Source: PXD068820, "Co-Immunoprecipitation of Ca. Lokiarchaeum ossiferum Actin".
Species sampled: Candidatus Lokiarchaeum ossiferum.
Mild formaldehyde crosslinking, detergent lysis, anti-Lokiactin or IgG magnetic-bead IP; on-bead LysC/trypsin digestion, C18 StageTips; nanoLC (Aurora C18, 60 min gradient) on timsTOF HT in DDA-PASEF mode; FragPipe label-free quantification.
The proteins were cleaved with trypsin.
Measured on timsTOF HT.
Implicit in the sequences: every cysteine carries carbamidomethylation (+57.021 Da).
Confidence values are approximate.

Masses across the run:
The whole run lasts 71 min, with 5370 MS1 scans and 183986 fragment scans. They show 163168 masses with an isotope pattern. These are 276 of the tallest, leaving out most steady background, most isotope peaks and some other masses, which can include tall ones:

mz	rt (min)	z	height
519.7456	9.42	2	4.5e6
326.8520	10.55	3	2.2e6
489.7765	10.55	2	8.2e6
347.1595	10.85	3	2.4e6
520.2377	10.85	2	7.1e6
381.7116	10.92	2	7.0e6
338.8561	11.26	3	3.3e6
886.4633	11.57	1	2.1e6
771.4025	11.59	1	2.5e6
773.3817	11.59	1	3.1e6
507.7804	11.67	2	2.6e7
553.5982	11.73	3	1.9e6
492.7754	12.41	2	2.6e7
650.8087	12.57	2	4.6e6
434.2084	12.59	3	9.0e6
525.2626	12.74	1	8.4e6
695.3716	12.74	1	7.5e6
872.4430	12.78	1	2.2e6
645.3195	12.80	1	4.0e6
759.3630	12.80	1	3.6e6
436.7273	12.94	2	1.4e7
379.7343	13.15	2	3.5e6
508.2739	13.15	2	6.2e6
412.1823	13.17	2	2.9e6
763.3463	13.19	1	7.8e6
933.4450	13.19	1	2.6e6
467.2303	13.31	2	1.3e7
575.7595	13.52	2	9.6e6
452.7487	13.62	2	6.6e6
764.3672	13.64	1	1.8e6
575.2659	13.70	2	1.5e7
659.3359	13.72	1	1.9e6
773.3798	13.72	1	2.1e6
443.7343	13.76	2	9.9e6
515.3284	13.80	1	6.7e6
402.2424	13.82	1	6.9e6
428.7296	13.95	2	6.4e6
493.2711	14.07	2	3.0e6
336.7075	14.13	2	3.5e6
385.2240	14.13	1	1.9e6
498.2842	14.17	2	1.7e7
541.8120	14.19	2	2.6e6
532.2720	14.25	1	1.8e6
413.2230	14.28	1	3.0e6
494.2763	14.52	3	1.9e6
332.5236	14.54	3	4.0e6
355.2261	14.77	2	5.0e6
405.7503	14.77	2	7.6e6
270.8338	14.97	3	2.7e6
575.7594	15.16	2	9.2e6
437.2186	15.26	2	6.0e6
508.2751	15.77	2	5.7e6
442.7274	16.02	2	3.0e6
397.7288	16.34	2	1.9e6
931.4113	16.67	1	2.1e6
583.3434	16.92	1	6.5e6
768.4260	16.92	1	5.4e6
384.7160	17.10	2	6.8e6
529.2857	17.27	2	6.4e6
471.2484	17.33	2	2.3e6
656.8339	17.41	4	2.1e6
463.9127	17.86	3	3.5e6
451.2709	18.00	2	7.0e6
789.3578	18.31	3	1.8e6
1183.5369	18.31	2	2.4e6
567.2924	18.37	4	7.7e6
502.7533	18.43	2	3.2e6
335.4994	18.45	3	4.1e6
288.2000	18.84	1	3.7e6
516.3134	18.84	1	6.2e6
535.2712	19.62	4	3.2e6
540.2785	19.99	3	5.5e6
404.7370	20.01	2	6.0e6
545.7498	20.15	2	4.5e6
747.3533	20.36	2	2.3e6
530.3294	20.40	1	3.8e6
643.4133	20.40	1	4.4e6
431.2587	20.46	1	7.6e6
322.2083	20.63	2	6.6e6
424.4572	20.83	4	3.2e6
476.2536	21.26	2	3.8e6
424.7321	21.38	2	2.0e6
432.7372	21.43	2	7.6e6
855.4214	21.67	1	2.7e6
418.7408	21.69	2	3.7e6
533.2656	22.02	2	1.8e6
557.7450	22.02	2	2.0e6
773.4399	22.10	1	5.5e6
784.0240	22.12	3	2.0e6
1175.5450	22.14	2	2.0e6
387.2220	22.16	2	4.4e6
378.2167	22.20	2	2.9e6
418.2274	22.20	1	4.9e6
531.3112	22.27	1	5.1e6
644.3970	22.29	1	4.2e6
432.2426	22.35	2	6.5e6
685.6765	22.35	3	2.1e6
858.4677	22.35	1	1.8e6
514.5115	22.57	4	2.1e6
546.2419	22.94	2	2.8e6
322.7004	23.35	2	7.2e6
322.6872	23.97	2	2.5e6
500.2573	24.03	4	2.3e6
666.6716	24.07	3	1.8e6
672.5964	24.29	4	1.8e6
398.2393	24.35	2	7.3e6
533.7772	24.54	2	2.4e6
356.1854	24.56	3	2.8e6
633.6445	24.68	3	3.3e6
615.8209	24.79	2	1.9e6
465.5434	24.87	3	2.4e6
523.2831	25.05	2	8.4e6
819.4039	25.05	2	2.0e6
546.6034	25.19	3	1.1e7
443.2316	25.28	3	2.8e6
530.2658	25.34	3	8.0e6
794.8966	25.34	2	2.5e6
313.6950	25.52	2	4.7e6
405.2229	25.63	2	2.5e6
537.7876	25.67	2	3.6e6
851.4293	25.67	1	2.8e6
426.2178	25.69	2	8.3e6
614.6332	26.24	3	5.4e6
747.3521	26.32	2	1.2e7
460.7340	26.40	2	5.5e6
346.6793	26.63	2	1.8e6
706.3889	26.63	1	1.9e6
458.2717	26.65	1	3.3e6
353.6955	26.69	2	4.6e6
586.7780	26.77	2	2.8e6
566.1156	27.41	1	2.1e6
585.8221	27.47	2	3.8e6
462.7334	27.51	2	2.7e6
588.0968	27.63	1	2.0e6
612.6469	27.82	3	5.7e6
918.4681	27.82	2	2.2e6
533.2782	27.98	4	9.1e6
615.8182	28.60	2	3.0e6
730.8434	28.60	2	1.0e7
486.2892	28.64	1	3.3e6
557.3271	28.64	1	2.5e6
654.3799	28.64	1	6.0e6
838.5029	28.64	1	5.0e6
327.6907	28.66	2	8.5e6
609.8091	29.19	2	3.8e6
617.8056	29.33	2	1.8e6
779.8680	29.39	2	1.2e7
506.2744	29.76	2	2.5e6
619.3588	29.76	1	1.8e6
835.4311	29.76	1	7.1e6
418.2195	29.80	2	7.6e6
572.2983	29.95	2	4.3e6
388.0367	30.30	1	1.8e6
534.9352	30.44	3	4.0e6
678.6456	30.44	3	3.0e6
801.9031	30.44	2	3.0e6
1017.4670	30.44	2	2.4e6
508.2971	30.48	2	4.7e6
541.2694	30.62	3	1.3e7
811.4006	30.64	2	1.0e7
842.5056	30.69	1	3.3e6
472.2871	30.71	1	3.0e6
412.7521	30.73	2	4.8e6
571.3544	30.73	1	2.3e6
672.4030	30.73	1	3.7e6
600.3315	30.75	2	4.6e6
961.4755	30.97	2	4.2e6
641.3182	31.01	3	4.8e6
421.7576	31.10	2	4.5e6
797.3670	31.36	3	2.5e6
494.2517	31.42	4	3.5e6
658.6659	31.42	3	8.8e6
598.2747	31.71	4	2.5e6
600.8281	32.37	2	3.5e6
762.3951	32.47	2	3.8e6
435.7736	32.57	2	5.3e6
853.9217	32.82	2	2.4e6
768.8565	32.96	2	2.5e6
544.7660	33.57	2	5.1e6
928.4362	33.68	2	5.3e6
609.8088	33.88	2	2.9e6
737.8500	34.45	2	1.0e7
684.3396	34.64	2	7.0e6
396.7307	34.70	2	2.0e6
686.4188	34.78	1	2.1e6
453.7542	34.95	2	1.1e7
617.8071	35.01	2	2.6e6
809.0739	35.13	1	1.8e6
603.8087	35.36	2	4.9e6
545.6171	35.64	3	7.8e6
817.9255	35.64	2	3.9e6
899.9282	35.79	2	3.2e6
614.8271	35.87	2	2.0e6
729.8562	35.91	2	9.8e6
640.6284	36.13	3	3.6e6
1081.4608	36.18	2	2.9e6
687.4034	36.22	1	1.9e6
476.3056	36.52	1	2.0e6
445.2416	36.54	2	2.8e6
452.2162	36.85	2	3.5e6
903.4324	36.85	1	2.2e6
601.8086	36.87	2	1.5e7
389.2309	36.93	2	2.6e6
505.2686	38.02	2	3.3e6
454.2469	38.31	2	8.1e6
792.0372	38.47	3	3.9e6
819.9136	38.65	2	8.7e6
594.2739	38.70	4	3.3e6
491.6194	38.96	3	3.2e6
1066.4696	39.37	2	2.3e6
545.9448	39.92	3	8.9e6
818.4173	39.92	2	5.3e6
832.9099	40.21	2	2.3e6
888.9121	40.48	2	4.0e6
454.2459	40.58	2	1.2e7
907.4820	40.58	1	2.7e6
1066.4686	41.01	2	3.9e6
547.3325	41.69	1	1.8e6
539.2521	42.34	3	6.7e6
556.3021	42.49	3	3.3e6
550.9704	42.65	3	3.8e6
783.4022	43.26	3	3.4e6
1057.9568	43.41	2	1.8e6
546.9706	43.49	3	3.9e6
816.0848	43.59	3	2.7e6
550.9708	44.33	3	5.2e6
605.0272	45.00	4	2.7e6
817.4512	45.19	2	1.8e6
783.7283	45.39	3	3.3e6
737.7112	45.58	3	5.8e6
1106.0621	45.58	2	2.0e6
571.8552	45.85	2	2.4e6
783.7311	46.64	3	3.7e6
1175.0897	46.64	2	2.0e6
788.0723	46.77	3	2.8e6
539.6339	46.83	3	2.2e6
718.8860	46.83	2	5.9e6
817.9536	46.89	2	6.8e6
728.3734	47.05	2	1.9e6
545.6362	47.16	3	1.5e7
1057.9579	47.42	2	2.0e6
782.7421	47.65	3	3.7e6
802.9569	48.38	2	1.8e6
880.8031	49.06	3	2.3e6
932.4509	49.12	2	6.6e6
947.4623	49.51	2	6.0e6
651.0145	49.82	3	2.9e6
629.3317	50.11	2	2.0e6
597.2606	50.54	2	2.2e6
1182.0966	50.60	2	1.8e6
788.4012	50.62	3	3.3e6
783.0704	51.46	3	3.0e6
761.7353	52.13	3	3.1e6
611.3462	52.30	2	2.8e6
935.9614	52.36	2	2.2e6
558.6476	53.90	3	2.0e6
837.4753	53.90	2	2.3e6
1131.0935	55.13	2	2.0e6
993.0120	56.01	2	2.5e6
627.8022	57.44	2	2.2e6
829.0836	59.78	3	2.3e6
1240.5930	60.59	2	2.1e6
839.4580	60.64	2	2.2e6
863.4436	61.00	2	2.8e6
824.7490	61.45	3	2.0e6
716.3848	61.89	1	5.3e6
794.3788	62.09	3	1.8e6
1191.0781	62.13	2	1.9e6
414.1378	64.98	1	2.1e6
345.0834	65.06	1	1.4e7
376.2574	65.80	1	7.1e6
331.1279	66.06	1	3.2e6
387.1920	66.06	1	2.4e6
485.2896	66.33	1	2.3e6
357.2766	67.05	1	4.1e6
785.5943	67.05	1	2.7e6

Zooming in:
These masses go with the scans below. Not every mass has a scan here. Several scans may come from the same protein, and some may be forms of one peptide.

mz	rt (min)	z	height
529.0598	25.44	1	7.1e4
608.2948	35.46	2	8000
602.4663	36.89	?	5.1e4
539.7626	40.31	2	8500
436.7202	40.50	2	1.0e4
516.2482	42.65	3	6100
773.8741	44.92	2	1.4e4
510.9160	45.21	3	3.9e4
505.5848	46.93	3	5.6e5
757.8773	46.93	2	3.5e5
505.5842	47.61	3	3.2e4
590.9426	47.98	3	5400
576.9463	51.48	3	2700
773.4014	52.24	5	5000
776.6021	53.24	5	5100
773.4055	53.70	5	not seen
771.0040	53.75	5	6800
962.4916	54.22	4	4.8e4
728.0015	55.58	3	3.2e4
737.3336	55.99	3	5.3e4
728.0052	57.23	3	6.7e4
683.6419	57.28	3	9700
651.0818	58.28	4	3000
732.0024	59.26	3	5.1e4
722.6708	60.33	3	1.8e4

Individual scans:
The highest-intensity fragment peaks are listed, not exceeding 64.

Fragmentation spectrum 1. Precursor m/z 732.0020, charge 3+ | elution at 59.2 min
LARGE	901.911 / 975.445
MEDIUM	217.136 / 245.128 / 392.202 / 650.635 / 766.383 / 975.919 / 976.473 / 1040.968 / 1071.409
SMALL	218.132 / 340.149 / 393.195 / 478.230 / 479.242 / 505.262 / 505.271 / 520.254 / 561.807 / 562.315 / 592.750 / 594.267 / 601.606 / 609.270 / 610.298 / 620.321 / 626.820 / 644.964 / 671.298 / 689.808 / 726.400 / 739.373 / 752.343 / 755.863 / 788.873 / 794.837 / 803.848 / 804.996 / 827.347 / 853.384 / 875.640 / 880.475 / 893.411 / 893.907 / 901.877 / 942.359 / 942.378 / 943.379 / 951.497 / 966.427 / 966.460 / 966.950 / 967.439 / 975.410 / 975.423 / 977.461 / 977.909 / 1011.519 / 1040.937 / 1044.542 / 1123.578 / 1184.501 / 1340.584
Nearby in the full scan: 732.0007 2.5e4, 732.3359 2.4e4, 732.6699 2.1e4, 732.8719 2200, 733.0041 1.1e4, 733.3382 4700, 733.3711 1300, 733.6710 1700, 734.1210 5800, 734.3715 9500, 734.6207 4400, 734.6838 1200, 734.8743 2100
Fragment annotation:
827.347,y6
942.378,y7 +D
1071.409,y8 +E
1184.501,y9 +I
592.750,y9(2+)
1340.584,y11 +GV
803.848,y13(2+) +EH
853.384,y14(2+) +V
901.911,y15(2+) +P
601.606,y15(3+)
975.445,y16(2+) +F
650.635,y16(3+)
1040.968,y17(2+) +M
245.128,b2 +LM
392.202,b3 +F
1123.578,b10
626.820,b11(2+) +E
794.837,y13-H2O(2+)
893.411,y15-NH3(2+)
966.427,y16-H2O(2+)
217.136,a2
520.254,internal PVEHG
893.907,y15-NH3(2+) iso1
943.379,y7 iso1
Rank 1: LMFPVEHGVIEDWM[+15.9949]AM[+15.9949]EK, 95%

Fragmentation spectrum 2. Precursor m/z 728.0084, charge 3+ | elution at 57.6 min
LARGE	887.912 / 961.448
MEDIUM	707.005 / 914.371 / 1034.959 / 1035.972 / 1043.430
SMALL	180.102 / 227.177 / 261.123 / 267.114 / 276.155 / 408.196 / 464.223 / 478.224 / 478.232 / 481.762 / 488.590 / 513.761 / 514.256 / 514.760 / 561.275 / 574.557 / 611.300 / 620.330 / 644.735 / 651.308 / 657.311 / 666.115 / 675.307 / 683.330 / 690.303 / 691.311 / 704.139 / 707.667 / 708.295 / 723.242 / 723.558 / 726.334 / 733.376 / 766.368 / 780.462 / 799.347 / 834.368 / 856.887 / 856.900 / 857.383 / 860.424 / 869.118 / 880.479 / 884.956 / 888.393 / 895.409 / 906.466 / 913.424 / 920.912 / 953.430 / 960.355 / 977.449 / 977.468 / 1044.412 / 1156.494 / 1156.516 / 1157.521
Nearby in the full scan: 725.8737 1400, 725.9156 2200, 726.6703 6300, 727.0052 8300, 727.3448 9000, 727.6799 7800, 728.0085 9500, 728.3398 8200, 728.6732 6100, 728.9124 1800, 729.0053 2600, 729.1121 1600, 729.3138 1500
Fragment annotation:
276.155,y2 +EK
478.232,y4 +AM
799.347,y6 +W[+3.9949]M
914.371,y7 +D
1043.430,y8 +E
1156.494,y9 +I
887.912,y15(2+)
961.448,y16(2+) +F
1034.959,y17(2+) +M[+15.9949]
261.123,b2 +LM[+15.9949]
408.196,b3 +F
464.223,b8(2+)
513.761,b9(2+) +V
683.330,b12-H2O(2+)
Rank 1: LM[+15.9949]FPVEHGVIEDW[+3.9949]MAMEK, 85%

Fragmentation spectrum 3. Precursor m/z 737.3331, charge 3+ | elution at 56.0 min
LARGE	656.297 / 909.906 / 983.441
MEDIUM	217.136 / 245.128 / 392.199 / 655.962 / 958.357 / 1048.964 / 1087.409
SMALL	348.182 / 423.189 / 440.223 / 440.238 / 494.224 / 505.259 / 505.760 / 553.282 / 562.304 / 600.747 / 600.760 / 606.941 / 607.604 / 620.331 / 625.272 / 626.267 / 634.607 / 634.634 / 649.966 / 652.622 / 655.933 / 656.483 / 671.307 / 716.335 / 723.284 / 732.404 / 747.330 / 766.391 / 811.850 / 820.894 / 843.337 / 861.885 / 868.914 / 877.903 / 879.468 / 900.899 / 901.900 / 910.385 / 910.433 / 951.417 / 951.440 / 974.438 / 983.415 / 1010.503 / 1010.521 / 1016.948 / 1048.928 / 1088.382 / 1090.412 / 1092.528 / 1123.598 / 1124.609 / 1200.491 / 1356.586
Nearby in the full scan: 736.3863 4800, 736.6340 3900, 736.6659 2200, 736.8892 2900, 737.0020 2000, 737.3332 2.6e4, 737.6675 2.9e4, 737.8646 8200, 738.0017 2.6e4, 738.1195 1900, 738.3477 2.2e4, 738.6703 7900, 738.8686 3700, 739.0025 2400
Against scan 1, this peptide measures about 15.99 Da heavier. Shared peaks include that scan's b2, b3 and b10. Shifted by that mass, divided by the ion's charge: scan 1's y6 to 843.337, y7 to 958.357, y8 to 1087.409, y9 to 1200.491, y9(2+) to 600.747.
Fragment annotation:
423.189,y3 +M[+15.9949]EK
494.224,y4 +A
625.272,y5 +M
843.337,y6 +W[+31.9898]
958.357,y7 +D
1087.409,y8 +E
1200.491,y9 +I
600.747,y9(2+)
1356.586,y11 +GV
747.330,y12(2+) +H
811.850,y13(2+) +E
909.906,y15(2+) +PV
606.941,y15(3+)
983.441,y16(2+) +F
655.962,y16(3+)
1048.964,y17(2+) +M
245.128,b2 +LM
392.199,b3 +F
1010.521,b9
505.760,b9(2+)
1123.598,b10 +I
562.304,b10(2+)
877.903,y15-CH4SO(2+)
900.899,y15-H2O(2+)
951.440,y16-CH4SO(2+)
974.438,y16-H2O(2+)
217.136,a2
656.297,y16(3+) iso1
1124.609,b10 iso1
Rank 1: LMFPVEHGVIEDW[+31.9898]MAM[+15.9949]EK, 85%

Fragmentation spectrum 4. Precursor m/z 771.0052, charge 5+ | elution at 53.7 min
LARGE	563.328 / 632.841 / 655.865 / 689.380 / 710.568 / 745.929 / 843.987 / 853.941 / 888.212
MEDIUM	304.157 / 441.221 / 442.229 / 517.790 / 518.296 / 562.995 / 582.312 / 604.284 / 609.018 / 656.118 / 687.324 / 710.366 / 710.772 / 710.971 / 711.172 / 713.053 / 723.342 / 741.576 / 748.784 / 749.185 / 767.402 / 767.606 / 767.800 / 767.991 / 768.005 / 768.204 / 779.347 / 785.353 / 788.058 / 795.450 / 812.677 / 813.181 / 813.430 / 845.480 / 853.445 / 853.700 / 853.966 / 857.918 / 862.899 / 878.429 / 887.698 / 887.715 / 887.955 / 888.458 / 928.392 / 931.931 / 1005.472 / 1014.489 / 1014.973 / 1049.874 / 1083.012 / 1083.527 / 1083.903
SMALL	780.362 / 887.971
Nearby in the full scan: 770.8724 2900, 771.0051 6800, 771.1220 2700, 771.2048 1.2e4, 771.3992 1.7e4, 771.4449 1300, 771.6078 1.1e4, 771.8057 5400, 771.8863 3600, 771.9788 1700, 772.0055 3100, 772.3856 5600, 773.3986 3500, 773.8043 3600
Fragment annotation:
517.790,y9(2+)
582.312,y10(2+) +E
632.841,y11(2+) +T
689.380,y12(2+) +L
745.929,y13(2+) +L
795.450,y14(2+) +V
843.987,y15(2+) +P
562.995,y15(3+)
713.053,y19(3+)
710.366,y30(5+)
441.221,b3 +IW[+3.9949]H
604.284,b4 +Y
857.918,b13(2+)
1014.489,b16(2+) +PSE
1083.012,b17(2+) +H
687.324,b5-H2O
1005.472,b16-H2O(2+)
767.402,prec-H2O(5+)
767.606,prec-NH3(5+)
710.568,y30(5+) iso1
710.772,y30(5+) iso2
710.971,y30(5+) iso3
767.800,prec-NH3(5+) iso1
768.005,prec-NH3(5+) iso2
768.204,prec-NH3(5+) iso3
Rank 1: IW[+3.9949]HYTFYTDLRVDPSEHPVLLTEAPLNPRPNR, 40%

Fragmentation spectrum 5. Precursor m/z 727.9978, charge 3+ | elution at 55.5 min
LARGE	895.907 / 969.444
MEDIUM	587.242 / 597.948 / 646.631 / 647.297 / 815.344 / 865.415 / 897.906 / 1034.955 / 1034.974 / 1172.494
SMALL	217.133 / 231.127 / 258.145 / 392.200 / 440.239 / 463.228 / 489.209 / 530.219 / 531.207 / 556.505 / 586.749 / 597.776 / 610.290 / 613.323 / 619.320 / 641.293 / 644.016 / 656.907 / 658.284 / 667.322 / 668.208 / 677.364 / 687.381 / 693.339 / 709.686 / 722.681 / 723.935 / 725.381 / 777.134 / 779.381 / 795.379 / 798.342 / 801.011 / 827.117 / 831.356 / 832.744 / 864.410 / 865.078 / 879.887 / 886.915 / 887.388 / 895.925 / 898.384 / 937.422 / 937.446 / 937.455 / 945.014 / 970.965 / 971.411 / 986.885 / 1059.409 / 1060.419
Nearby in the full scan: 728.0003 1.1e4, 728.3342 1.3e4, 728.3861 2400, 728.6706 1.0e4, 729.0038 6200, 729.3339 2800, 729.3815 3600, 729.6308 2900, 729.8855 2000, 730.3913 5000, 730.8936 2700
Fragment annotation:
815.344,y6
1059.409,y8 +ED
530.219,y8(2+)
1172.494,y9 +I
586.749,y9(2+)
895.907,y15(2+)
969.444,y16(2+) +F
646.631,y16(3+)
1034.955,y17(2+) +M
392.200,b3 +LMF
779.381,b13(2+)
258.145,y2-H2O
886.915,y15-H2O(2+)
887.388,y15-NH3(2+)
937.446,y16-CH4SO(2+)
217.133,a2
463.228,internal PVEH
619.320,internal PVEHGV
1060.419,y8 iso1
Rank 1: LMFPVEHGVIEDW[+3.9949]M[+15.9949]AMEK, 25%; alternatively LMFPVEHGVIEDW[+3.9949]MAM[+15.9949]EK, 15%

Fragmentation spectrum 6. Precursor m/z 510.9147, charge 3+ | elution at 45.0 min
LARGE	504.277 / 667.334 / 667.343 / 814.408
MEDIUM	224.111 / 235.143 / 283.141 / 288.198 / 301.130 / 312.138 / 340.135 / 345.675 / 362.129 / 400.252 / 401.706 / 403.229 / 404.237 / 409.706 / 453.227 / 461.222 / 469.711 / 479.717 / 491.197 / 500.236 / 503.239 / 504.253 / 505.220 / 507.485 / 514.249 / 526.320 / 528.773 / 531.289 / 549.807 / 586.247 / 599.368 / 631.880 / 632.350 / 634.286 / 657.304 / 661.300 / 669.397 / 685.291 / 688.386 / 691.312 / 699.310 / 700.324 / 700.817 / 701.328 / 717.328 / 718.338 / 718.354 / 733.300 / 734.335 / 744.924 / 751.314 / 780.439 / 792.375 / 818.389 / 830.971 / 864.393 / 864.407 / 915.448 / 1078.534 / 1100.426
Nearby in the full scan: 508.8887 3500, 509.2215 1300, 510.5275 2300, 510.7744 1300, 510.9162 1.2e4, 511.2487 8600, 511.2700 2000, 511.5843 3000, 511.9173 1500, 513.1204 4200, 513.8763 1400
Fragment annotation:
288.198,y2 +LR
403.229,y3 +D
504.277,y4 +T
667.343,y5 +Y
814.408,y6 +F
915.448,y7 +T
1078.534,y8 +Y
453.227,b3 +IW[+15.9949]H
717.328,b5 +YT
864.407,b6 +F
700.324,y10-H2O(2+)
700.817,y10-NH3(2+)
Rank 1: IW[+15.9949]HYTFYTDLR, 55%; alternatively IWH[+15.9949]YTFYTDLR, 15%

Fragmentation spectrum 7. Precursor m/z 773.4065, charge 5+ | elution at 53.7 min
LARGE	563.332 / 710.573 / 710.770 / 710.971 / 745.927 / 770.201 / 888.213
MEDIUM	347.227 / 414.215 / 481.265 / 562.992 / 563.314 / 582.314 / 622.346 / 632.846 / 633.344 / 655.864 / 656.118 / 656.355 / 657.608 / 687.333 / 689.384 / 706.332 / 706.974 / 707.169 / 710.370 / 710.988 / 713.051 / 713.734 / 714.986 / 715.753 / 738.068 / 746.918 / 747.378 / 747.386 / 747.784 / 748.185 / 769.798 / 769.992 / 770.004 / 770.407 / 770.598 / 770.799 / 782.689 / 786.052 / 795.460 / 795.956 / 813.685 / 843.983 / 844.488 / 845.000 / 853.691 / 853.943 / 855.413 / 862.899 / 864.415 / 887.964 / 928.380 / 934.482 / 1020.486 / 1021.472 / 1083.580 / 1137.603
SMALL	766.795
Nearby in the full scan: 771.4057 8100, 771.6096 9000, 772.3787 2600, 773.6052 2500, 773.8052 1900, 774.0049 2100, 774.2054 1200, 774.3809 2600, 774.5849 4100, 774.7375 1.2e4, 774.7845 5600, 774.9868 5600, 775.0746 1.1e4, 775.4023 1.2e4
Fragment annotation:
582.314,y10(2+)
632.846,y11(2+) +T
689.384,y12(2+) +L
745.927,y13(2+) +L
795.460,y14(2+) +V
843.983,y15(2+) +P
562.992,y15(3+)
713.051,y19(3+)
1137.603,y29(3+)
710.370,y30(5+) +H
864.415,b6
1020.486,b16(2+)
622.346,y5-NH3
855.413,b13-NH3(2+)
769.798,prec-H2O(5+)
769.992,prec-NH3(5+)
633.344,y11(2+) iso1
710.573,y30(5+) iso1
710.770,y30(5+) iso2
710.971,y30(5+) iso3
770.004,prec-H2O(5+) iso1
770.201,prec-H2O(5+) iso2
770.407,prec-H2O(5+) iso3
795.956,y14(2+) iso1
844.488,y15(2+) iso1
Rank 1: IW[+15.9949]HYTFYTDLRVDPSEHPVLLTEAPLNPRPNR, 25%; alternatively IWH[+15.9949]YTFYTDLRVDPSEHPVLLTEAPLNPRPNR, 5%

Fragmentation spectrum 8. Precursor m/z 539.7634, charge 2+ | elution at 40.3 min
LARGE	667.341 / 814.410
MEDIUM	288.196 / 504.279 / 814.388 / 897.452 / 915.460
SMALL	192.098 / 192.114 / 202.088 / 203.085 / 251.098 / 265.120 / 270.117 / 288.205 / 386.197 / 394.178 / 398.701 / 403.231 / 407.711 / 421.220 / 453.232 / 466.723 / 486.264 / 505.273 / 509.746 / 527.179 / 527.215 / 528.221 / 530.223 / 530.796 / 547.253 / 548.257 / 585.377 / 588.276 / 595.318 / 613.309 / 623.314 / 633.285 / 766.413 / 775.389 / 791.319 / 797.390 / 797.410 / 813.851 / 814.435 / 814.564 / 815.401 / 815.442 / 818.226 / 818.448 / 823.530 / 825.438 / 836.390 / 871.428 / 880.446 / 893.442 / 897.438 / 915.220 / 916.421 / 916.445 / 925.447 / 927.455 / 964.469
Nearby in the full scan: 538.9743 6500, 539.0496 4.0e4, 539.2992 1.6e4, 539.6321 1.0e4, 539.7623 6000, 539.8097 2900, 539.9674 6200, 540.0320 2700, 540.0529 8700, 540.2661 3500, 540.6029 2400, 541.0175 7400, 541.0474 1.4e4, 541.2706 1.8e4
Fragment annotation:
288.205,y2 +LR
403.231,y3 +D
504.279,y4 +T
667.341,y5 +Y
814.410,y6 +F
407.711,y6(2+)
915.460,y7 +T
265.120,b2 +YT
791.319,b6
386.197,y3-NH3
486.264,y4-H2O
797.390,y6-NH3
398.701,y6-H2O(2+)
897.452,y7-H2O
394.178,b3-H2O
527.215,internal FYTD
Rank 1: YTFYTDLR, 99%

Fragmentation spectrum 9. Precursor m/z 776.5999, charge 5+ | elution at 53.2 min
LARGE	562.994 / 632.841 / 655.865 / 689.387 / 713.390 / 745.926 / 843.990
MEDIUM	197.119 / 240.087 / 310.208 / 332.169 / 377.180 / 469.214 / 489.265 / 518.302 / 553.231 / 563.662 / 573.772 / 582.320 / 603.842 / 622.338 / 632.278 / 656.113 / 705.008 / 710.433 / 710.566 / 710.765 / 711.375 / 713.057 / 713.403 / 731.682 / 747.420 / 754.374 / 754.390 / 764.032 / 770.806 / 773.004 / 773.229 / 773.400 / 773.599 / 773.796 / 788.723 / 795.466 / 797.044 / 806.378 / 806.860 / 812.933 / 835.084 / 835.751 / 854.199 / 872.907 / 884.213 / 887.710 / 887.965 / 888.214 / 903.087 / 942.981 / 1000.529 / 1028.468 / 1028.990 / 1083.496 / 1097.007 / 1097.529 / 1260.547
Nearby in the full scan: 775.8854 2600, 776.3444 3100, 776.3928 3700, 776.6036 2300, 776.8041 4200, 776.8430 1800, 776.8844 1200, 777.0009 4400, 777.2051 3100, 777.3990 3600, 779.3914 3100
Fragment annotation:
582.320,y10(2+)
632.841,y11(2+) +T
689.387,y12(2+) +L
745.926,y13(2+) +L
795.466,y14(2+) +V
843.990,y15(2+) +P
562.994,y15(3+)
713.057,y19(3+)
1000.529,y26(3+)
469.214,b3 +IW[+31.9898]H
632.278,b4 +Y
1028.468,b16(2+)
1097.007,b17(2+) +H
731.682,b17(3+)
764.032,b18(3+) +P
797.044,b19(3+) +V
622.338,y5-NH3
773.004,prec-H2O(5+)
Rank 1: IW[+31.9898]HYTFYTDLRVDPSEHPVLLTEAPLNPRPNR, 35%

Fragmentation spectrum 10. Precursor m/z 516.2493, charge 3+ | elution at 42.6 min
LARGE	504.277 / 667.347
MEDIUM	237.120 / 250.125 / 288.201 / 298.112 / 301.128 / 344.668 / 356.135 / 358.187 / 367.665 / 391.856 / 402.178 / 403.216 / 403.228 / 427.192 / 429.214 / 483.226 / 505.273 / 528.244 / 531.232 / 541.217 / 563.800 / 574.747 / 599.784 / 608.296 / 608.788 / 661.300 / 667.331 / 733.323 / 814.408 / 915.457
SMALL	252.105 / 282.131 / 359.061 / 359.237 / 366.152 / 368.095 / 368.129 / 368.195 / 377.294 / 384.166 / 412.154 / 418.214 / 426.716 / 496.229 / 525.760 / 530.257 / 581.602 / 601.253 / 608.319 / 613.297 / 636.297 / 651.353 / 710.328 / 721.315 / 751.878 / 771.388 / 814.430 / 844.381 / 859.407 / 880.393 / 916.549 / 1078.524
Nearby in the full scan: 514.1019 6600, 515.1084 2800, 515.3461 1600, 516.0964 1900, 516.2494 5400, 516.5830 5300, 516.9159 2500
Against scan 8, this peptide measures about 468.21 Da heavier. The peaks in common include that scan's y2, y3, y4, y5, y6 and y7. Moved by the same mass: that scan's b2 to 733.323 (b5 here).
Fragment annotation:
288.201,y2 +LR
403.228,y3 +D
504.277,y4 +T
667.347,y5 +Y
814.408,y6 +F
915.457,y7 +T
1078.524,y8 +Y
608.296,y9(2+) +H
733.323,b5
880.393,b6 +F
599.784,y9-NH3(2+)
384.166,internal HYT-H2O
402.178,internal HYT
Rank 1: IW[+31.9898]HYTFYTDLR, 90%

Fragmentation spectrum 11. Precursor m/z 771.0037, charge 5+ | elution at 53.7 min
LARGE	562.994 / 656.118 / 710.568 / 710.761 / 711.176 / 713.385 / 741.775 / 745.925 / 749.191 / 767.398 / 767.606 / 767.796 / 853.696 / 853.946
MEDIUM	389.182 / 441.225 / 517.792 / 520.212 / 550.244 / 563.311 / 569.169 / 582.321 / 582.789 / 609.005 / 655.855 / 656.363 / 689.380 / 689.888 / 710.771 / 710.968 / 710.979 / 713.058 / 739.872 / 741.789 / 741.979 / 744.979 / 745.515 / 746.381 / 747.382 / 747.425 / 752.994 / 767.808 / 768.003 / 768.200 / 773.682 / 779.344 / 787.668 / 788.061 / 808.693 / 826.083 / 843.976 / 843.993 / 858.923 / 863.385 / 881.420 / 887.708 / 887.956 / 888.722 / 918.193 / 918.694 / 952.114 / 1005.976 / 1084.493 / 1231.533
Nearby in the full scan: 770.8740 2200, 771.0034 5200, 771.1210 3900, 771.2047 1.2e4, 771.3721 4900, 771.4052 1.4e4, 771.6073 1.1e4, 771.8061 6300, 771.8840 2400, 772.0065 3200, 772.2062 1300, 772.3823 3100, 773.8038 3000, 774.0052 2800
Fragment annotation:
517.792,y9(2+)
582.321,y10(2+) +E
689.380,y12(2+) +LT
745.925,y13(2+) +L
843.993,y15(2+) +PV
562.994,y15(3+)
713.058,y19(3+)
441.225,b3 +IW[+3.9949]H
1231.533,b9
1005.976,b16-NH3(2+)
767.398,prec-H2O(5+)
767.606,prec-NH3(5+)
689.888,y12(2+) iso1
767.808,prec-NH3(5+) iso1
768.003,prec-NH3(5+) iso2
768.200,prec-NH3(5+) iso3
Rank 1: IW[+3.9949]HYTFYTDLRVDPSEHPVLLTEAPLNPRPNR, 40%

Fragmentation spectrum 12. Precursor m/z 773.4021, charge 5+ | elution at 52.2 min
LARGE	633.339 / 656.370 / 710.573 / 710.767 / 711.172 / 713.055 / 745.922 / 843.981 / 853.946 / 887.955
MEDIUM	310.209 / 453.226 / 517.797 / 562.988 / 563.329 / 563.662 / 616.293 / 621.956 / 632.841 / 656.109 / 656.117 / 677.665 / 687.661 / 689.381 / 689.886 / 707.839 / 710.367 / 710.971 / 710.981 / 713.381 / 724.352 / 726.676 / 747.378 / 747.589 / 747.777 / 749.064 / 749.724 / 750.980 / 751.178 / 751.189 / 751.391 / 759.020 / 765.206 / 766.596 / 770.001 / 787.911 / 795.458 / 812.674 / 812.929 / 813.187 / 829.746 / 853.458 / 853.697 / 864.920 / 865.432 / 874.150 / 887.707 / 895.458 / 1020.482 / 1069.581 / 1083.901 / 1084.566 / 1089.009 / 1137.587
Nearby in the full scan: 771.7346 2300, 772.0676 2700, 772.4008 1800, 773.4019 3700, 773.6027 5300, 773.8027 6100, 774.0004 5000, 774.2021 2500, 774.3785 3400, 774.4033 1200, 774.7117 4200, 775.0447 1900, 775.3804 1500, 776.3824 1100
Fragment annotation:
517.797,y9(2+)
632.841,y11(2+) +TE
689.381,y12(2+) +L
745.922,y13(2+) +L
795.458,y14(2+) +V
843.981,y15(2+) +P
562.988,y15(3+)
713.055,y19(3+)
751.391,y20(3+) +D
874.150,y23(3+) +LRV
1137.587,y29(3+)
710.367,y30(5+) +H
453.226,b3 +IW[+15.9949]H
616.293,b4 +Y
1020.482,b16(2+)
1089.009,b17(2+) +H
770.001,prec-NH3(5+)
689.886,y12(2+) iso1
710.573,y30(5+) iso1
710.767,y30(5+) iso2
710.971,y30(5+) iso3
Rank 1: IW[+15.9949]HYTFYTDLRVDPSEHPVLLTEAPLNPRPNR, 30%; alternatively IWH[+15.9949]YTFYTDLRVDPSEHPVLLTEAPLNPRPNR, 5%

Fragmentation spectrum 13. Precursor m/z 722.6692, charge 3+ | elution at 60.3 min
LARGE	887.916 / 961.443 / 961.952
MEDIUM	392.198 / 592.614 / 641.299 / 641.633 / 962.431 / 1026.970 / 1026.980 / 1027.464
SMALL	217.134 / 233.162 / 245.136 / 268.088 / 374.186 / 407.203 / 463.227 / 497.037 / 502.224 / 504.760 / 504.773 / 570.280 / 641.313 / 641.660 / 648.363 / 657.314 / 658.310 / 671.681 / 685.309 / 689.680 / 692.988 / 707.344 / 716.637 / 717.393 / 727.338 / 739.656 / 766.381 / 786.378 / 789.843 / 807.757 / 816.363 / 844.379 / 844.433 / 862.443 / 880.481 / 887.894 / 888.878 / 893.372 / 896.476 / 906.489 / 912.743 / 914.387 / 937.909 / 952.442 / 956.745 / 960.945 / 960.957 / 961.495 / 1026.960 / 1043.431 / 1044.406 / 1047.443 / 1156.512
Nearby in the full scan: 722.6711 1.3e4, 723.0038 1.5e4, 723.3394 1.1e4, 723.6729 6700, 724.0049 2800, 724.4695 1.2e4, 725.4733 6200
Fragment annotation:
407.203,y3 +MEK
914.387,y7
1043.431,y8 +E
1156.512,y9 +I
789.843,y13(2+)
887.916,y15(2+) +PV
961.443,y16(2+) +F
1026.960,y17(2+) +M
245.136,b2 +LM
392.198,b3 +F
952.442,y16-H2O(2+)
374.186,b3-H2O
217.134,a2
961.952,y16(2+) iso1
Rank 1: LMFPVEHGVIEDW[+3.9949]MAMEK, 30%

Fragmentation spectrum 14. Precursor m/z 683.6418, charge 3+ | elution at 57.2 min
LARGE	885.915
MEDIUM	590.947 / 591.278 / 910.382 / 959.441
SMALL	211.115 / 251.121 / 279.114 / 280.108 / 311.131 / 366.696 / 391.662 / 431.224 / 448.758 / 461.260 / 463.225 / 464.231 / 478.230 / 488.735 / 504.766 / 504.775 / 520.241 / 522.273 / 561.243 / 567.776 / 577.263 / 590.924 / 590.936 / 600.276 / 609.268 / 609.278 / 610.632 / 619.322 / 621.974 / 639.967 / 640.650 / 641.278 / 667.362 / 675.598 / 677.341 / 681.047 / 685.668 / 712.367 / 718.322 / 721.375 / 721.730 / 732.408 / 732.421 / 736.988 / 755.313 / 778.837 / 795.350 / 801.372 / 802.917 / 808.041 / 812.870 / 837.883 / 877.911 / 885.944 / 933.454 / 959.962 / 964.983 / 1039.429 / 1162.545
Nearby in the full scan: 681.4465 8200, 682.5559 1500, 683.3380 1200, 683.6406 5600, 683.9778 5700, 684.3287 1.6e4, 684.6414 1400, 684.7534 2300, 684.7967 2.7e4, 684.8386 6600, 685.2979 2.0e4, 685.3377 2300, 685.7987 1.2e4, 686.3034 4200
Fragment annotation:
478.230,y4
609.278,y5 +M
795.350,y6 +W
910.382,y7 +D
1039.429,y8 +E
885.915,y15(2+)
590.947,y15(3+)
959.441,y16(2+) +F
639.967,y16(3+)
279.114,b2 +MF
778.837,y13-H2O(2+)
812.870,b14-H2O(2+)
251.121,a2
619.322,internal PVEHGV
Rank 1: MFPVEHGVIEDWMAMEK, 85%

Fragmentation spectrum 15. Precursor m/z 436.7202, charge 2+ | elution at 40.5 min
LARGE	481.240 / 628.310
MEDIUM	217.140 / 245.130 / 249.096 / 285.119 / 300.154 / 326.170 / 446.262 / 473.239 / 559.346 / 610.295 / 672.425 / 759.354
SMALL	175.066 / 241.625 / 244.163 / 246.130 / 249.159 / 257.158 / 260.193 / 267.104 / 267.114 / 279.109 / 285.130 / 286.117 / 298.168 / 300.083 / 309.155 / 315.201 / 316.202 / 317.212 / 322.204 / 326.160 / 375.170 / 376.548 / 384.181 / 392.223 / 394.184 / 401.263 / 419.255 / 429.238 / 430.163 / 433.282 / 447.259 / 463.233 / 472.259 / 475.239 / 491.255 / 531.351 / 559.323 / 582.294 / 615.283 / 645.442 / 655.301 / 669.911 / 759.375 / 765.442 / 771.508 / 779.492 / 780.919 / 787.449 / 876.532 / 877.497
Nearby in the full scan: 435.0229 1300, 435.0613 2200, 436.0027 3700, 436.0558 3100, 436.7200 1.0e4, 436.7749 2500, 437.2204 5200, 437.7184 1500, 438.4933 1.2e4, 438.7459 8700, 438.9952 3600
Fragment annotation:
285.119,y2 +EH
384.181,y3 +V
481.240,y4 +P
628.310,y5 +F
759.354,y6 +M
245.130,b2 +LM
267.104,y2-H2O
463.233,y4-H2O
610.295,y5-H2O
217.140,a2
326.170,internal PVE
473.239,internal FPVE
475.239,internal MFPV
Rank 1: LMFPVEH, 99%

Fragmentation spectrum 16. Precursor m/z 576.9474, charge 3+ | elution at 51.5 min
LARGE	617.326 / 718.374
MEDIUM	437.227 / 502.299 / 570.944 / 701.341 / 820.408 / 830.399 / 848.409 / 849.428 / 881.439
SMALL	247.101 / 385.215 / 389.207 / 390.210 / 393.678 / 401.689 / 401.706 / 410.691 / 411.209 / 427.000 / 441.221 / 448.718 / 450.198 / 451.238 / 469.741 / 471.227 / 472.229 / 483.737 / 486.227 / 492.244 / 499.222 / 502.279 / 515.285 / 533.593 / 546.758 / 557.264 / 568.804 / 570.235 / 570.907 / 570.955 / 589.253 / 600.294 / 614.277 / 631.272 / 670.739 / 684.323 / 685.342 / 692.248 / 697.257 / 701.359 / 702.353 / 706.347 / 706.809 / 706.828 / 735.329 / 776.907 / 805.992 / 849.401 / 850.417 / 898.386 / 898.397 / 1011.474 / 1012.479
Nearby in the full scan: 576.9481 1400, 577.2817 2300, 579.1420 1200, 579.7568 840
Fragment annotation:
502.299,y4
617.326,y5 +D
718.374,y6 +T
881.439,y7 +Y
441.221,y7(2+)
437.227,b3 +IWH
600.294,b4 +Y
701.341,b5 +T
848.409,b6 +F
1011.474,b7 +Y
614.277,b9(2+) +TD
706.828,y11-NH3(2+)
830.399,b6-H2O
570.944,prec-H2O(3+)
1012.479,b7 iso1
Rank 1: IWHYTFYTDLRVD, 99%

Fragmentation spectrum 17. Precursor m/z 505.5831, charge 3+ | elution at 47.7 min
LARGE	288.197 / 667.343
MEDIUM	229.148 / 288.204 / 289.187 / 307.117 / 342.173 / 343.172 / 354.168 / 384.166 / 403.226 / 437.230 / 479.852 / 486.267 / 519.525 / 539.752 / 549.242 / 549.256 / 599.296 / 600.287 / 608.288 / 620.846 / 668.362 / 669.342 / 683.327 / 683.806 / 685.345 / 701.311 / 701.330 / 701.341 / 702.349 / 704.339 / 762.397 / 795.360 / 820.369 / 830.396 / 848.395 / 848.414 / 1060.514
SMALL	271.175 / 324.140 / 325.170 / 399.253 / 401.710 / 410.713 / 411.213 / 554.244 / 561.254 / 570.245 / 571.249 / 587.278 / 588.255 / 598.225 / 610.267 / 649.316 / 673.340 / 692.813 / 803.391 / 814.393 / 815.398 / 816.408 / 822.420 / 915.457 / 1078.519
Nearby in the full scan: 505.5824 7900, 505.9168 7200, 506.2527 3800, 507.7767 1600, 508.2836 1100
Against scan 10, this peptide measures about 32.00 Da lighter. Recurring here: that scan's y2, y3, y5, y6, y7, y8 and y9(2+). Moved by the same mass: scan 10's b5 to 701.341, b6 to 848.414.
Fragment annotation:
288.204,y2 +LR
403.226,y3 +D
667.343,y5 +YT
814.393,y6 +F
915.457,y7 +T
1078.519,y8 +Y
608.288,y9(2+) +H
701.330,y10(2+) +W
437.230,b3 +IWH
600.287,b4 +Y
701.341,b5 +T
848.414,b6 +F
271.175,y2-NH3
486.267,y4-H2O
325.170,y5-H2O(2+)
1060.514,y8-H2O
599.296,y9-H2O(2+)
692.813,y10-NH3(2+)
683.327,b5-H2O
342.173,b5-H2O(2+)
830.396,b6-H2O
549.242,internal HYTF
588.255,internal WHYT
815.398,y6 iso1
816.408,y6 iso2
Rank 1: IWHYTFYTDLR, 99%

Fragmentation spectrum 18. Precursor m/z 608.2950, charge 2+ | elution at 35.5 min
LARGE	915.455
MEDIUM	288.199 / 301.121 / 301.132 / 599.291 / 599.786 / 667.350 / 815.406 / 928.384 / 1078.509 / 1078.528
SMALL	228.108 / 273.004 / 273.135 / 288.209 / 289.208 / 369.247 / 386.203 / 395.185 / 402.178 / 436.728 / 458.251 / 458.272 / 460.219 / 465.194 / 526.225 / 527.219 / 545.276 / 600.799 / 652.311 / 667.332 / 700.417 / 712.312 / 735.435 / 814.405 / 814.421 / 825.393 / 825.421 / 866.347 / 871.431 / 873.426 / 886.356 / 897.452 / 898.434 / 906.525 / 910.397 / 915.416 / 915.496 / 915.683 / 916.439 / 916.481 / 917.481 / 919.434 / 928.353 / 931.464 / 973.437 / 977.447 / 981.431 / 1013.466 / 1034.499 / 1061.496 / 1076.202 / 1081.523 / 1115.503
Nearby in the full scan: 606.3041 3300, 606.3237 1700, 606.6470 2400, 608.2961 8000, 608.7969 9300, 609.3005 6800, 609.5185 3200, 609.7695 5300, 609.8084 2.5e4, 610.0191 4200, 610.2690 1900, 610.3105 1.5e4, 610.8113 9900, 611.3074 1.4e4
Relative to scan 8, this peptide measures about 137.06 Da heavier. Shared peaks include scan 8's y2, y5, y6 and y7. Moved by the same mass: scan 8's b2 to 402.178 (b3 here), b6 to 928.384 (b7 here).
Fragment annotation:
288.199,y2 +LR
667.350,y5 +YTD
814.405,y6 +F
915.455,y7 +T
1078.528,y8 +Y
301.132,b2 +HY
402.178,b3 +T
712.312,b5 +FY
928.384,b7 +TD
386.203,y3-NH3
897.452,y7-H2O
898.434,y7-NH3
1061.496,y8-NH3
273.135,a2
599.291,prec-H2O(2+)
599.786,prec-NH3(2+)
Rank 1: HYTFYTDLR, 99%

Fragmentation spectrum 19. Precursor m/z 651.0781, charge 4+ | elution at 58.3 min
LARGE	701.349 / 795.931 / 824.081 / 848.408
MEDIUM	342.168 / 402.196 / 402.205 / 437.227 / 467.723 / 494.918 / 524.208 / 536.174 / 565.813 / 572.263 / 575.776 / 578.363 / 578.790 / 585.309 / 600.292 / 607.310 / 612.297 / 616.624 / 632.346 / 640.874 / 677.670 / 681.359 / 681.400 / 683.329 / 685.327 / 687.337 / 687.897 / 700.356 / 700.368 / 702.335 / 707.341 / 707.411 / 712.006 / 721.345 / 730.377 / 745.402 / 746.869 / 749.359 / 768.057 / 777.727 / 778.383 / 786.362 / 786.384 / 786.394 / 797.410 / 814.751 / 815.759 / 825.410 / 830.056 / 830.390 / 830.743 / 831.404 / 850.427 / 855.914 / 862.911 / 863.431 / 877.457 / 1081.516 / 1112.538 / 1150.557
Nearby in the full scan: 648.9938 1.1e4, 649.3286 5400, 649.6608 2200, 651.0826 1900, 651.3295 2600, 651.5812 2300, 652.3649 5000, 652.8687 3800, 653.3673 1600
Against scan 16, this peptide measures about 872.46 Da heavier. Shared peaks include scan 16's b3, b4, b5 and b6. Moved by the same mass, divided by the ion's charge: scan 16's y7(2+) to 877.457 (y15(2+) here).
Fragment annotation:
578.363,y5
707.411,y6 +E
687.897,y12(2+)
745.402,y13(2+) +D
795.931,y14(2+) +T
877.457,y15(2+) +Y
585.309,y15(3+)
768.057,y19(3+)
437.227,b3 +IWH
600.292,b4 +Y
701.349,b5 +T
848.408,b6 +F
1112.538,b8 +YT
855.914,b13(2+)
786.384,b19(3+)
824.081,b20(3+) +L
683.329,b5-H2O
342.168,b5-H2O(2+)
830.390,b6-H2O
Rank 1: IWHYTFYTDLRVDPSEHPVLL, 99%

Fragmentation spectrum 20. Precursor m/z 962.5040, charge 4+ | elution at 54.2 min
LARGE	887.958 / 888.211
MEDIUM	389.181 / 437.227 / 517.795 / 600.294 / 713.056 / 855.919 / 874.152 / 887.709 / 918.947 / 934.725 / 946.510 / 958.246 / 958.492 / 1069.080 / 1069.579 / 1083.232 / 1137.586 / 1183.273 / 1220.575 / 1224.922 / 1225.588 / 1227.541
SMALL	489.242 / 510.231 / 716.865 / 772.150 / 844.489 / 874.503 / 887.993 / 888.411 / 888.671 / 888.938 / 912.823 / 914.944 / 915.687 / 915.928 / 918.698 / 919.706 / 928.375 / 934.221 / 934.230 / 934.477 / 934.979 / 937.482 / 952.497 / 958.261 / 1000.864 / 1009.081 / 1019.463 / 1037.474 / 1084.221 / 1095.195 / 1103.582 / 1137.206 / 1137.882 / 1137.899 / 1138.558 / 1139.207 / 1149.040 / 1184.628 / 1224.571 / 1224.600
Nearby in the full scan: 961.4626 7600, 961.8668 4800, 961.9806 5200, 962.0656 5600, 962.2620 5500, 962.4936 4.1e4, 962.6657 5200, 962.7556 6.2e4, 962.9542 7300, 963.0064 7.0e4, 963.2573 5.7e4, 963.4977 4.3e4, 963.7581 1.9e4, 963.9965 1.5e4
Relative to scan 19, the neutral mass is about 1245.70 Da heavier. Shared peaks include that scan's b3, b4 and b13(2+). Shifted by that mass, divided by the ion's charge: scan 19's y19(3+) to 1183.273 (y30(3+) here).
Fragment annotation:
517.795,y9(2+)
1069.080,y19(2+)
713.056,y19(3+)
874.152,y23(3+)
1083.232,y28(3+)
1137.586,y29(3+) +Y
1183.273,y30(3+) +H
887.709,y30(4+)
934.230,y31(4+) +W
437.227,b3 +IWH
600.294,b4 +Y
1227.541,b9
855.919,b13(2+)
946.510,y8-NH3
958.246,prec-NH3(4+)
887.958,y30(4+) iso1
888.211,y30(4+) iso2
934.477,y31(4+) iso1
934.725,y31(4+) iso2
934.979,y31(4+) iso3
958.492,prec-NH3(4+) iso1
1069.579,y19(2+) iso1
Rank 1: IWHYTFYTDLRVDPSEHPVLLTEAPLNPRPNR, 60%

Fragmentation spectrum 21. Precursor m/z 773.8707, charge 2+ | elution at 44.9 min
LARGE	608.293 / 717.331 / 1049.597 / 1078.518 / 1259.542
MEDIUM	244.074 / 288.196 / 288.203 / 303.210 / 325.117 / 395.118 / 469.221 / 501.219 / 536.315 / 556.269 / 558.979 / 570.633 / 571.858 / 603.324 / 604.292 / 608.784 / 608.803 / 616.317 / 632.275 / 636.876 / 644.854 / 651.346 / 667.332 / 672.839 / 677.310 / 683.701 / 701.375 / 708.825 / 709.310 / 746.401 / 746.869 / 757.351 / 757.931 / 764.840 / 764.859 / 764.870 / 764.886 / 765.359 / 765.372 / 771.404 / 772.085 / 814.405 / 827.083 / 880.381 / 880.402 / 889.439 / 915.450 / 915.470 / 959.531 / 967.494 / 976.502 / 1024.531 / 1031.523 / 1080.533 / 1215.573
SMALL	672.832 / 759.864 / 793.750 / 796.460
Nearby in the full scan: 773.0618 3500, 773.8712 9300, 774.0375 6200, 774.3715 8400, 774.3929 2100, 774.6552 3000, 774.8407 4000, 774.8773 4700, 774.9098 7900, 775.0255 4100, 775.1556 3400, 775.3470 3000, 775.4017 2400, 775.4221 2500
Same neutral mass as scan 10, at another charge, but 2 min later. Recurring here: that scan's b6, y2, y5, y6, y7, y8 and y9(2+).
Fragment annotation:
288.203,y2 +LR
667.332,y5 +YTD
814.405,y6 +F
915.450,y7 +T
1078.518,y8 +Y
1215.573,y9 +H
608.293,y9(2+)
717.331,y10(2+) +W[+31.9898]
469.221,b3 +IW[+31.9898]H
632.275,b4 +Y
880.402,b6 +TF
1259.542,b9 +YTD
708.825,y10-NH3(2+)
764.859,prec-H2O(2+)
765.359,prec-NH3(2+)
Rank 1: IW[+31.9898]HYTFYTDLR, 90%

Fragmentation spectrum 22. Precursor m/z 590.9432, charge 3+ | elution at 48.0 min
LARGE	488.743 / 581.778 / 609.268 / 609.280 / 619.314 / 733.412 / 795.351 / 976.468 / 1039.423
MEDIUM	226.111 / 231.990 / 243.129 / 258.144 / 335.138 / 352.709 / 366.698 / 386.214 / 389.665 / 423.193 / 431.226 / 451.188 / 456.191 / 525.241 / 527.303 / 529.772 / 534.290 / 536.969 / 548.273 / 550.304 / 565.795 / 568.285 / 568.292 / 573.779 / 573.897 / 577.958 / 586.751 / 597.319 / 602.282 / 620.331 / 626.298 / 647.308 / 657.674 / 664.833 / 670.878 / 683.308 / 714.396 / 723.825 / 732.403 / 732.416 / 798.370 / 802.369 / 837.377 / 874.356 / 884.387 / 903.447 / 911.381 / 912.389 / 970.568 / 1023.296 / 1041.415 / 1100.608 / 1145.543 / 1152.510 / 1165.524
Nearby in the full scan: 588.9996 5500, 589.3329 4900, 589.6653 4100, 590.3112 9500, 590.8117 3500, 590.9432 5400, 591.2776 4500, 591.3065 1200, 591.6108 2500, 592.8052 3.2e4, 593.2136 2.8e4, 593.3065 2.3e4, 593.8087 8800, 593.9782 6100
Relative to scan 14, the neutral mass is about 278.10 Da lighter. Shared peaks include scan 14's y5, y6 and y8.
Fragment annotation:
609.268,y5
795.351,y6 +W
1039.423,y8 +ED
1152.510,y9 +I
626.298,y10(2+) +V
837.377,y14(2+)
619.314,b6
732.403,b7 +I
431.226,b8(2+) +E
976.468,b9 +D
488.743,b9(2+)
581.778,b10(2+) +W
647.308,b11(2+) +M
258.144,y2-H2O
389.665,y6-NH3(2+)
714.396,b7-H2O
Rank 1: PVEHGVIEDWMAMEK, 99%

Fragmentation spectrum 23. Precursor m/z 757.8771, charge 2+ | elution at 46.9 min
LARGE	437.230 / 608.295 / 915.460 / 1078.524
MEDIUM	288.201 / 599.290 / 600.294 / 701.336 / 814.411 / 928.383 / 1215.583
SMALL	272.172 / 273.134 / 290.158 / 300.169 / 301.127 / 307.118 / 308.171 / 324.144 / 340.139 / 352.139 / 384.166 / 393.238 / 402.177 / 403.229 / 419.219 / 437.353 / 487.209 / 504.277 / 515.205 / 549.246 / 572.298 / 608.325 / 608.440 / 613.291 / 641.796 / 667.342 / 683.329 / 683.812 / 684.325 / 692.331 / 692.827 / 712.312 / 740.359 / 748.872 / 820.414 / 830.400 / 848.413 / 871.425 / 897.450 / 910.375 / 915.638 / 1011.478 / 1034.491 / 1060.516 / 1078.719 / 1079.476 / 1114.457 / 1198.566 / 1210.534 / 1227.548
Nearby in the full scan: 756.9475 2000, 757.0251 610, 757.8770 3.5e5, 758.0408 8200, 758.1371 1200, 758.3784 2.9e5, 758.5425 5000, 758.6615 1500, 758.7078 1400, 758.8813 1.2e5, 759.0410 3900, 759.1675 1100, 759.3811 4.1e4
Same neutral mass as scan 17, at another charge. The peaks in common include scan 17's b6, y2, y3, y5, y6, y7, y8 and y9(2+).
Fragment annotation:
288.201,y2 +LR
403.229,y3 +D
504.277,y4 +T
667.342,y5 +Y
814.411,y6 +F
915.460,y7 +T
1078.524,y8 +Y
1215.583,y9 +H
608.295,y9(2+)
300.169,b2 +IW
437.230,b3 +H
600.294,b4 +Y
701.336,b5 +T
848.413,b6 +F
1011.478,b7 +Y
1227.548,b9 +TD
897.450,y7-H2O
1060.516,y8-H2O
1198.566,y9-NH3
599.290,y9-H2O(2+)
692.331,y10-H2O(2+)
692.827,y10-NH3(2+)
419.219,b3-H2O
683.329,b5-H2O
830.400,b6-H2O
272.172,a2
572.298,a4
820.414,a6
748.872,prec-H2O(2+)
324.144,internal WH
384.166,internal HYT-H2O
402.177,internal HYT
487.209,internal WHY
549.246,internal HYTF
Rank 1: IWHYTFYTDLR, 99%

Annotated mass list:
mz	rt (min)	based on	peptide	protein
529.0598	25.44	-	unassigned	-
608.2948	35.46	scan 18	HYTFYTDLR	Actin, cytoplasmic 2 (A0ABY6HUK8)
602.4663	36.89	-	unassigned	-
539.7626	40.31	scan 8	YTFYTDLR	Actin, cytoplasmic 2 (A0ABY6HUK8)
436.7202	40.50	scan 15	LMFPVEH	Actin, cytoplasmic 2 (A0ABY6HUK8)
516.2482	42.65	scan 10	IW[+31.9898]HYTFYTDLR	Actin, cytoplasmic 2 (A0ABY6HUK8)
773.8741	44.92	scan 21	IW[+31.9898]HYTFYTDLR	Actin, cytoplasmic 2 (A0ABY6HUK8)
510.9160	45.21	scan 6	IW[+15.9949]HYTFYTDLR (uncertain)	Actin, cytoplasmic 2 (A0ABY6HUK8), if the peptide is right
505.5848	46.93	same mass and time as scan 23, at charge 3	IWHYTFYTDLR	Actin, cytoplasmic 2 (A0ABY6HUK8)
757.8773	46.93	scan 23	IWHYTFYTDLR	Actin, cytoplasmic 2 (A0ABY6HUK8)
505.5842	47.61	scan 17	IWHYTFYTDLR	Actin, cytoplasmic 2 (A0ABY6HUK8)
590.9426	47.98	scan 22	PVEHGVIEDWMAMEK	Actin, cytoplasmic 2 (A0ABY6HUK8)
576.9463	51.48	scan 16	IWHYTFYTDLRVD	Actin, cytoplasmic 2 (A0ABY6HUK8)
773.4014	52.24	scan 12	IW[+15.9949]HYTFYTDLRVDPSEHPVLLTEAPLNPRPNR (only a guess)	Actin, cytoplasmic 2 (A0ABY6HUK8), if the peptide is right
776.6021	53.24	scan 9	IW[+31.9898]HYTFYTDLRVDPSEHPVLLTEAPLNPRPNR (only a guess)	Actin, cytoplasmic 2 (A0ABY6HUK8), if the peptide is right
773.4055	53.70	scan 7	IW[+15.9949]HYTFYTDLRVDPSEHPVLLTEAPLNPRPNR (only a guess)	Actin, cytoplasmic 2 (A0ABY6HUK8), if the peptide is right
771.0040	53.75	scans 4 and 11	IW[+3.9949]HYTFYTDLRVDPSEHPVLLTEAPLNPRPNR (only a guess)	Actin, cytoplasmic 2 (A0ABY6HUK8), if the peptide is right
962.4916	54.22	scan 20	IWHYTFYTDLRVDPSEHPVLLTEAPLNPRPNR (uncertain)	Actin, cytoplasmic 2 (A0ABY6HUK8), if the peptide is right
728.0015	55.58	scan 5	LMFPVEHGVIEDW[+3.9949]M[+15.9949]AMEK (only a guess)	Actin, cytoplasmic 2 (A0ABY6HUK8), if the peptide is right
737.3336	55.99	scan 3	LMFPVEHGVIEDW[+31.9898]MAM[+15.9949]EK	Actin, cytoplasmic 2 (A0ABY6HUK8)
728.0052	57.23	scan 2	LM[+15.9949]FPVEHGVIEDW[+3.9949]MAMEK	Actin, cytoplasmic 2 (A0ABY6HUK8)
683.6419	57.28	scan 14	MFPVEHGVIEDWMAMEK	Actin, cytoplasmic 2 (A0ABY6HUK8)
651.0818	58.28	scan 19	IWHYTFYTDLRVDPSEHPVLL	Actin, cytoplasmic 2 (A0ABY6HUK8)
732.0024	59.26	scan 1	LMFPVEHGVIEDWM[+15.9949]AM[+15.9949]EK	Actin, cytoplasmic 2 (A0ABY6HUK8)
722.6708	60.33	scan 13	LMFPVEHGVIEDW[+3.9949]MAMEK (only a guess)	Actin, cytoplasmic 2 (A0ABY6HUK8), if the peptide is right

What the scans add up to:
- Scans 1, 2, 3, 8, 10, 14, 15, 16, 17, 18, 19, 21, 22 and 23: 9 peptides of Actin, cytoplasmic 2 (NEF87_003313, A0ABY6HUK8). These scans cover residues 70-108 of its 377 residues. Scans 4, 5, 6, 7, 9, 11, 12, 13 and 20 may belong here too.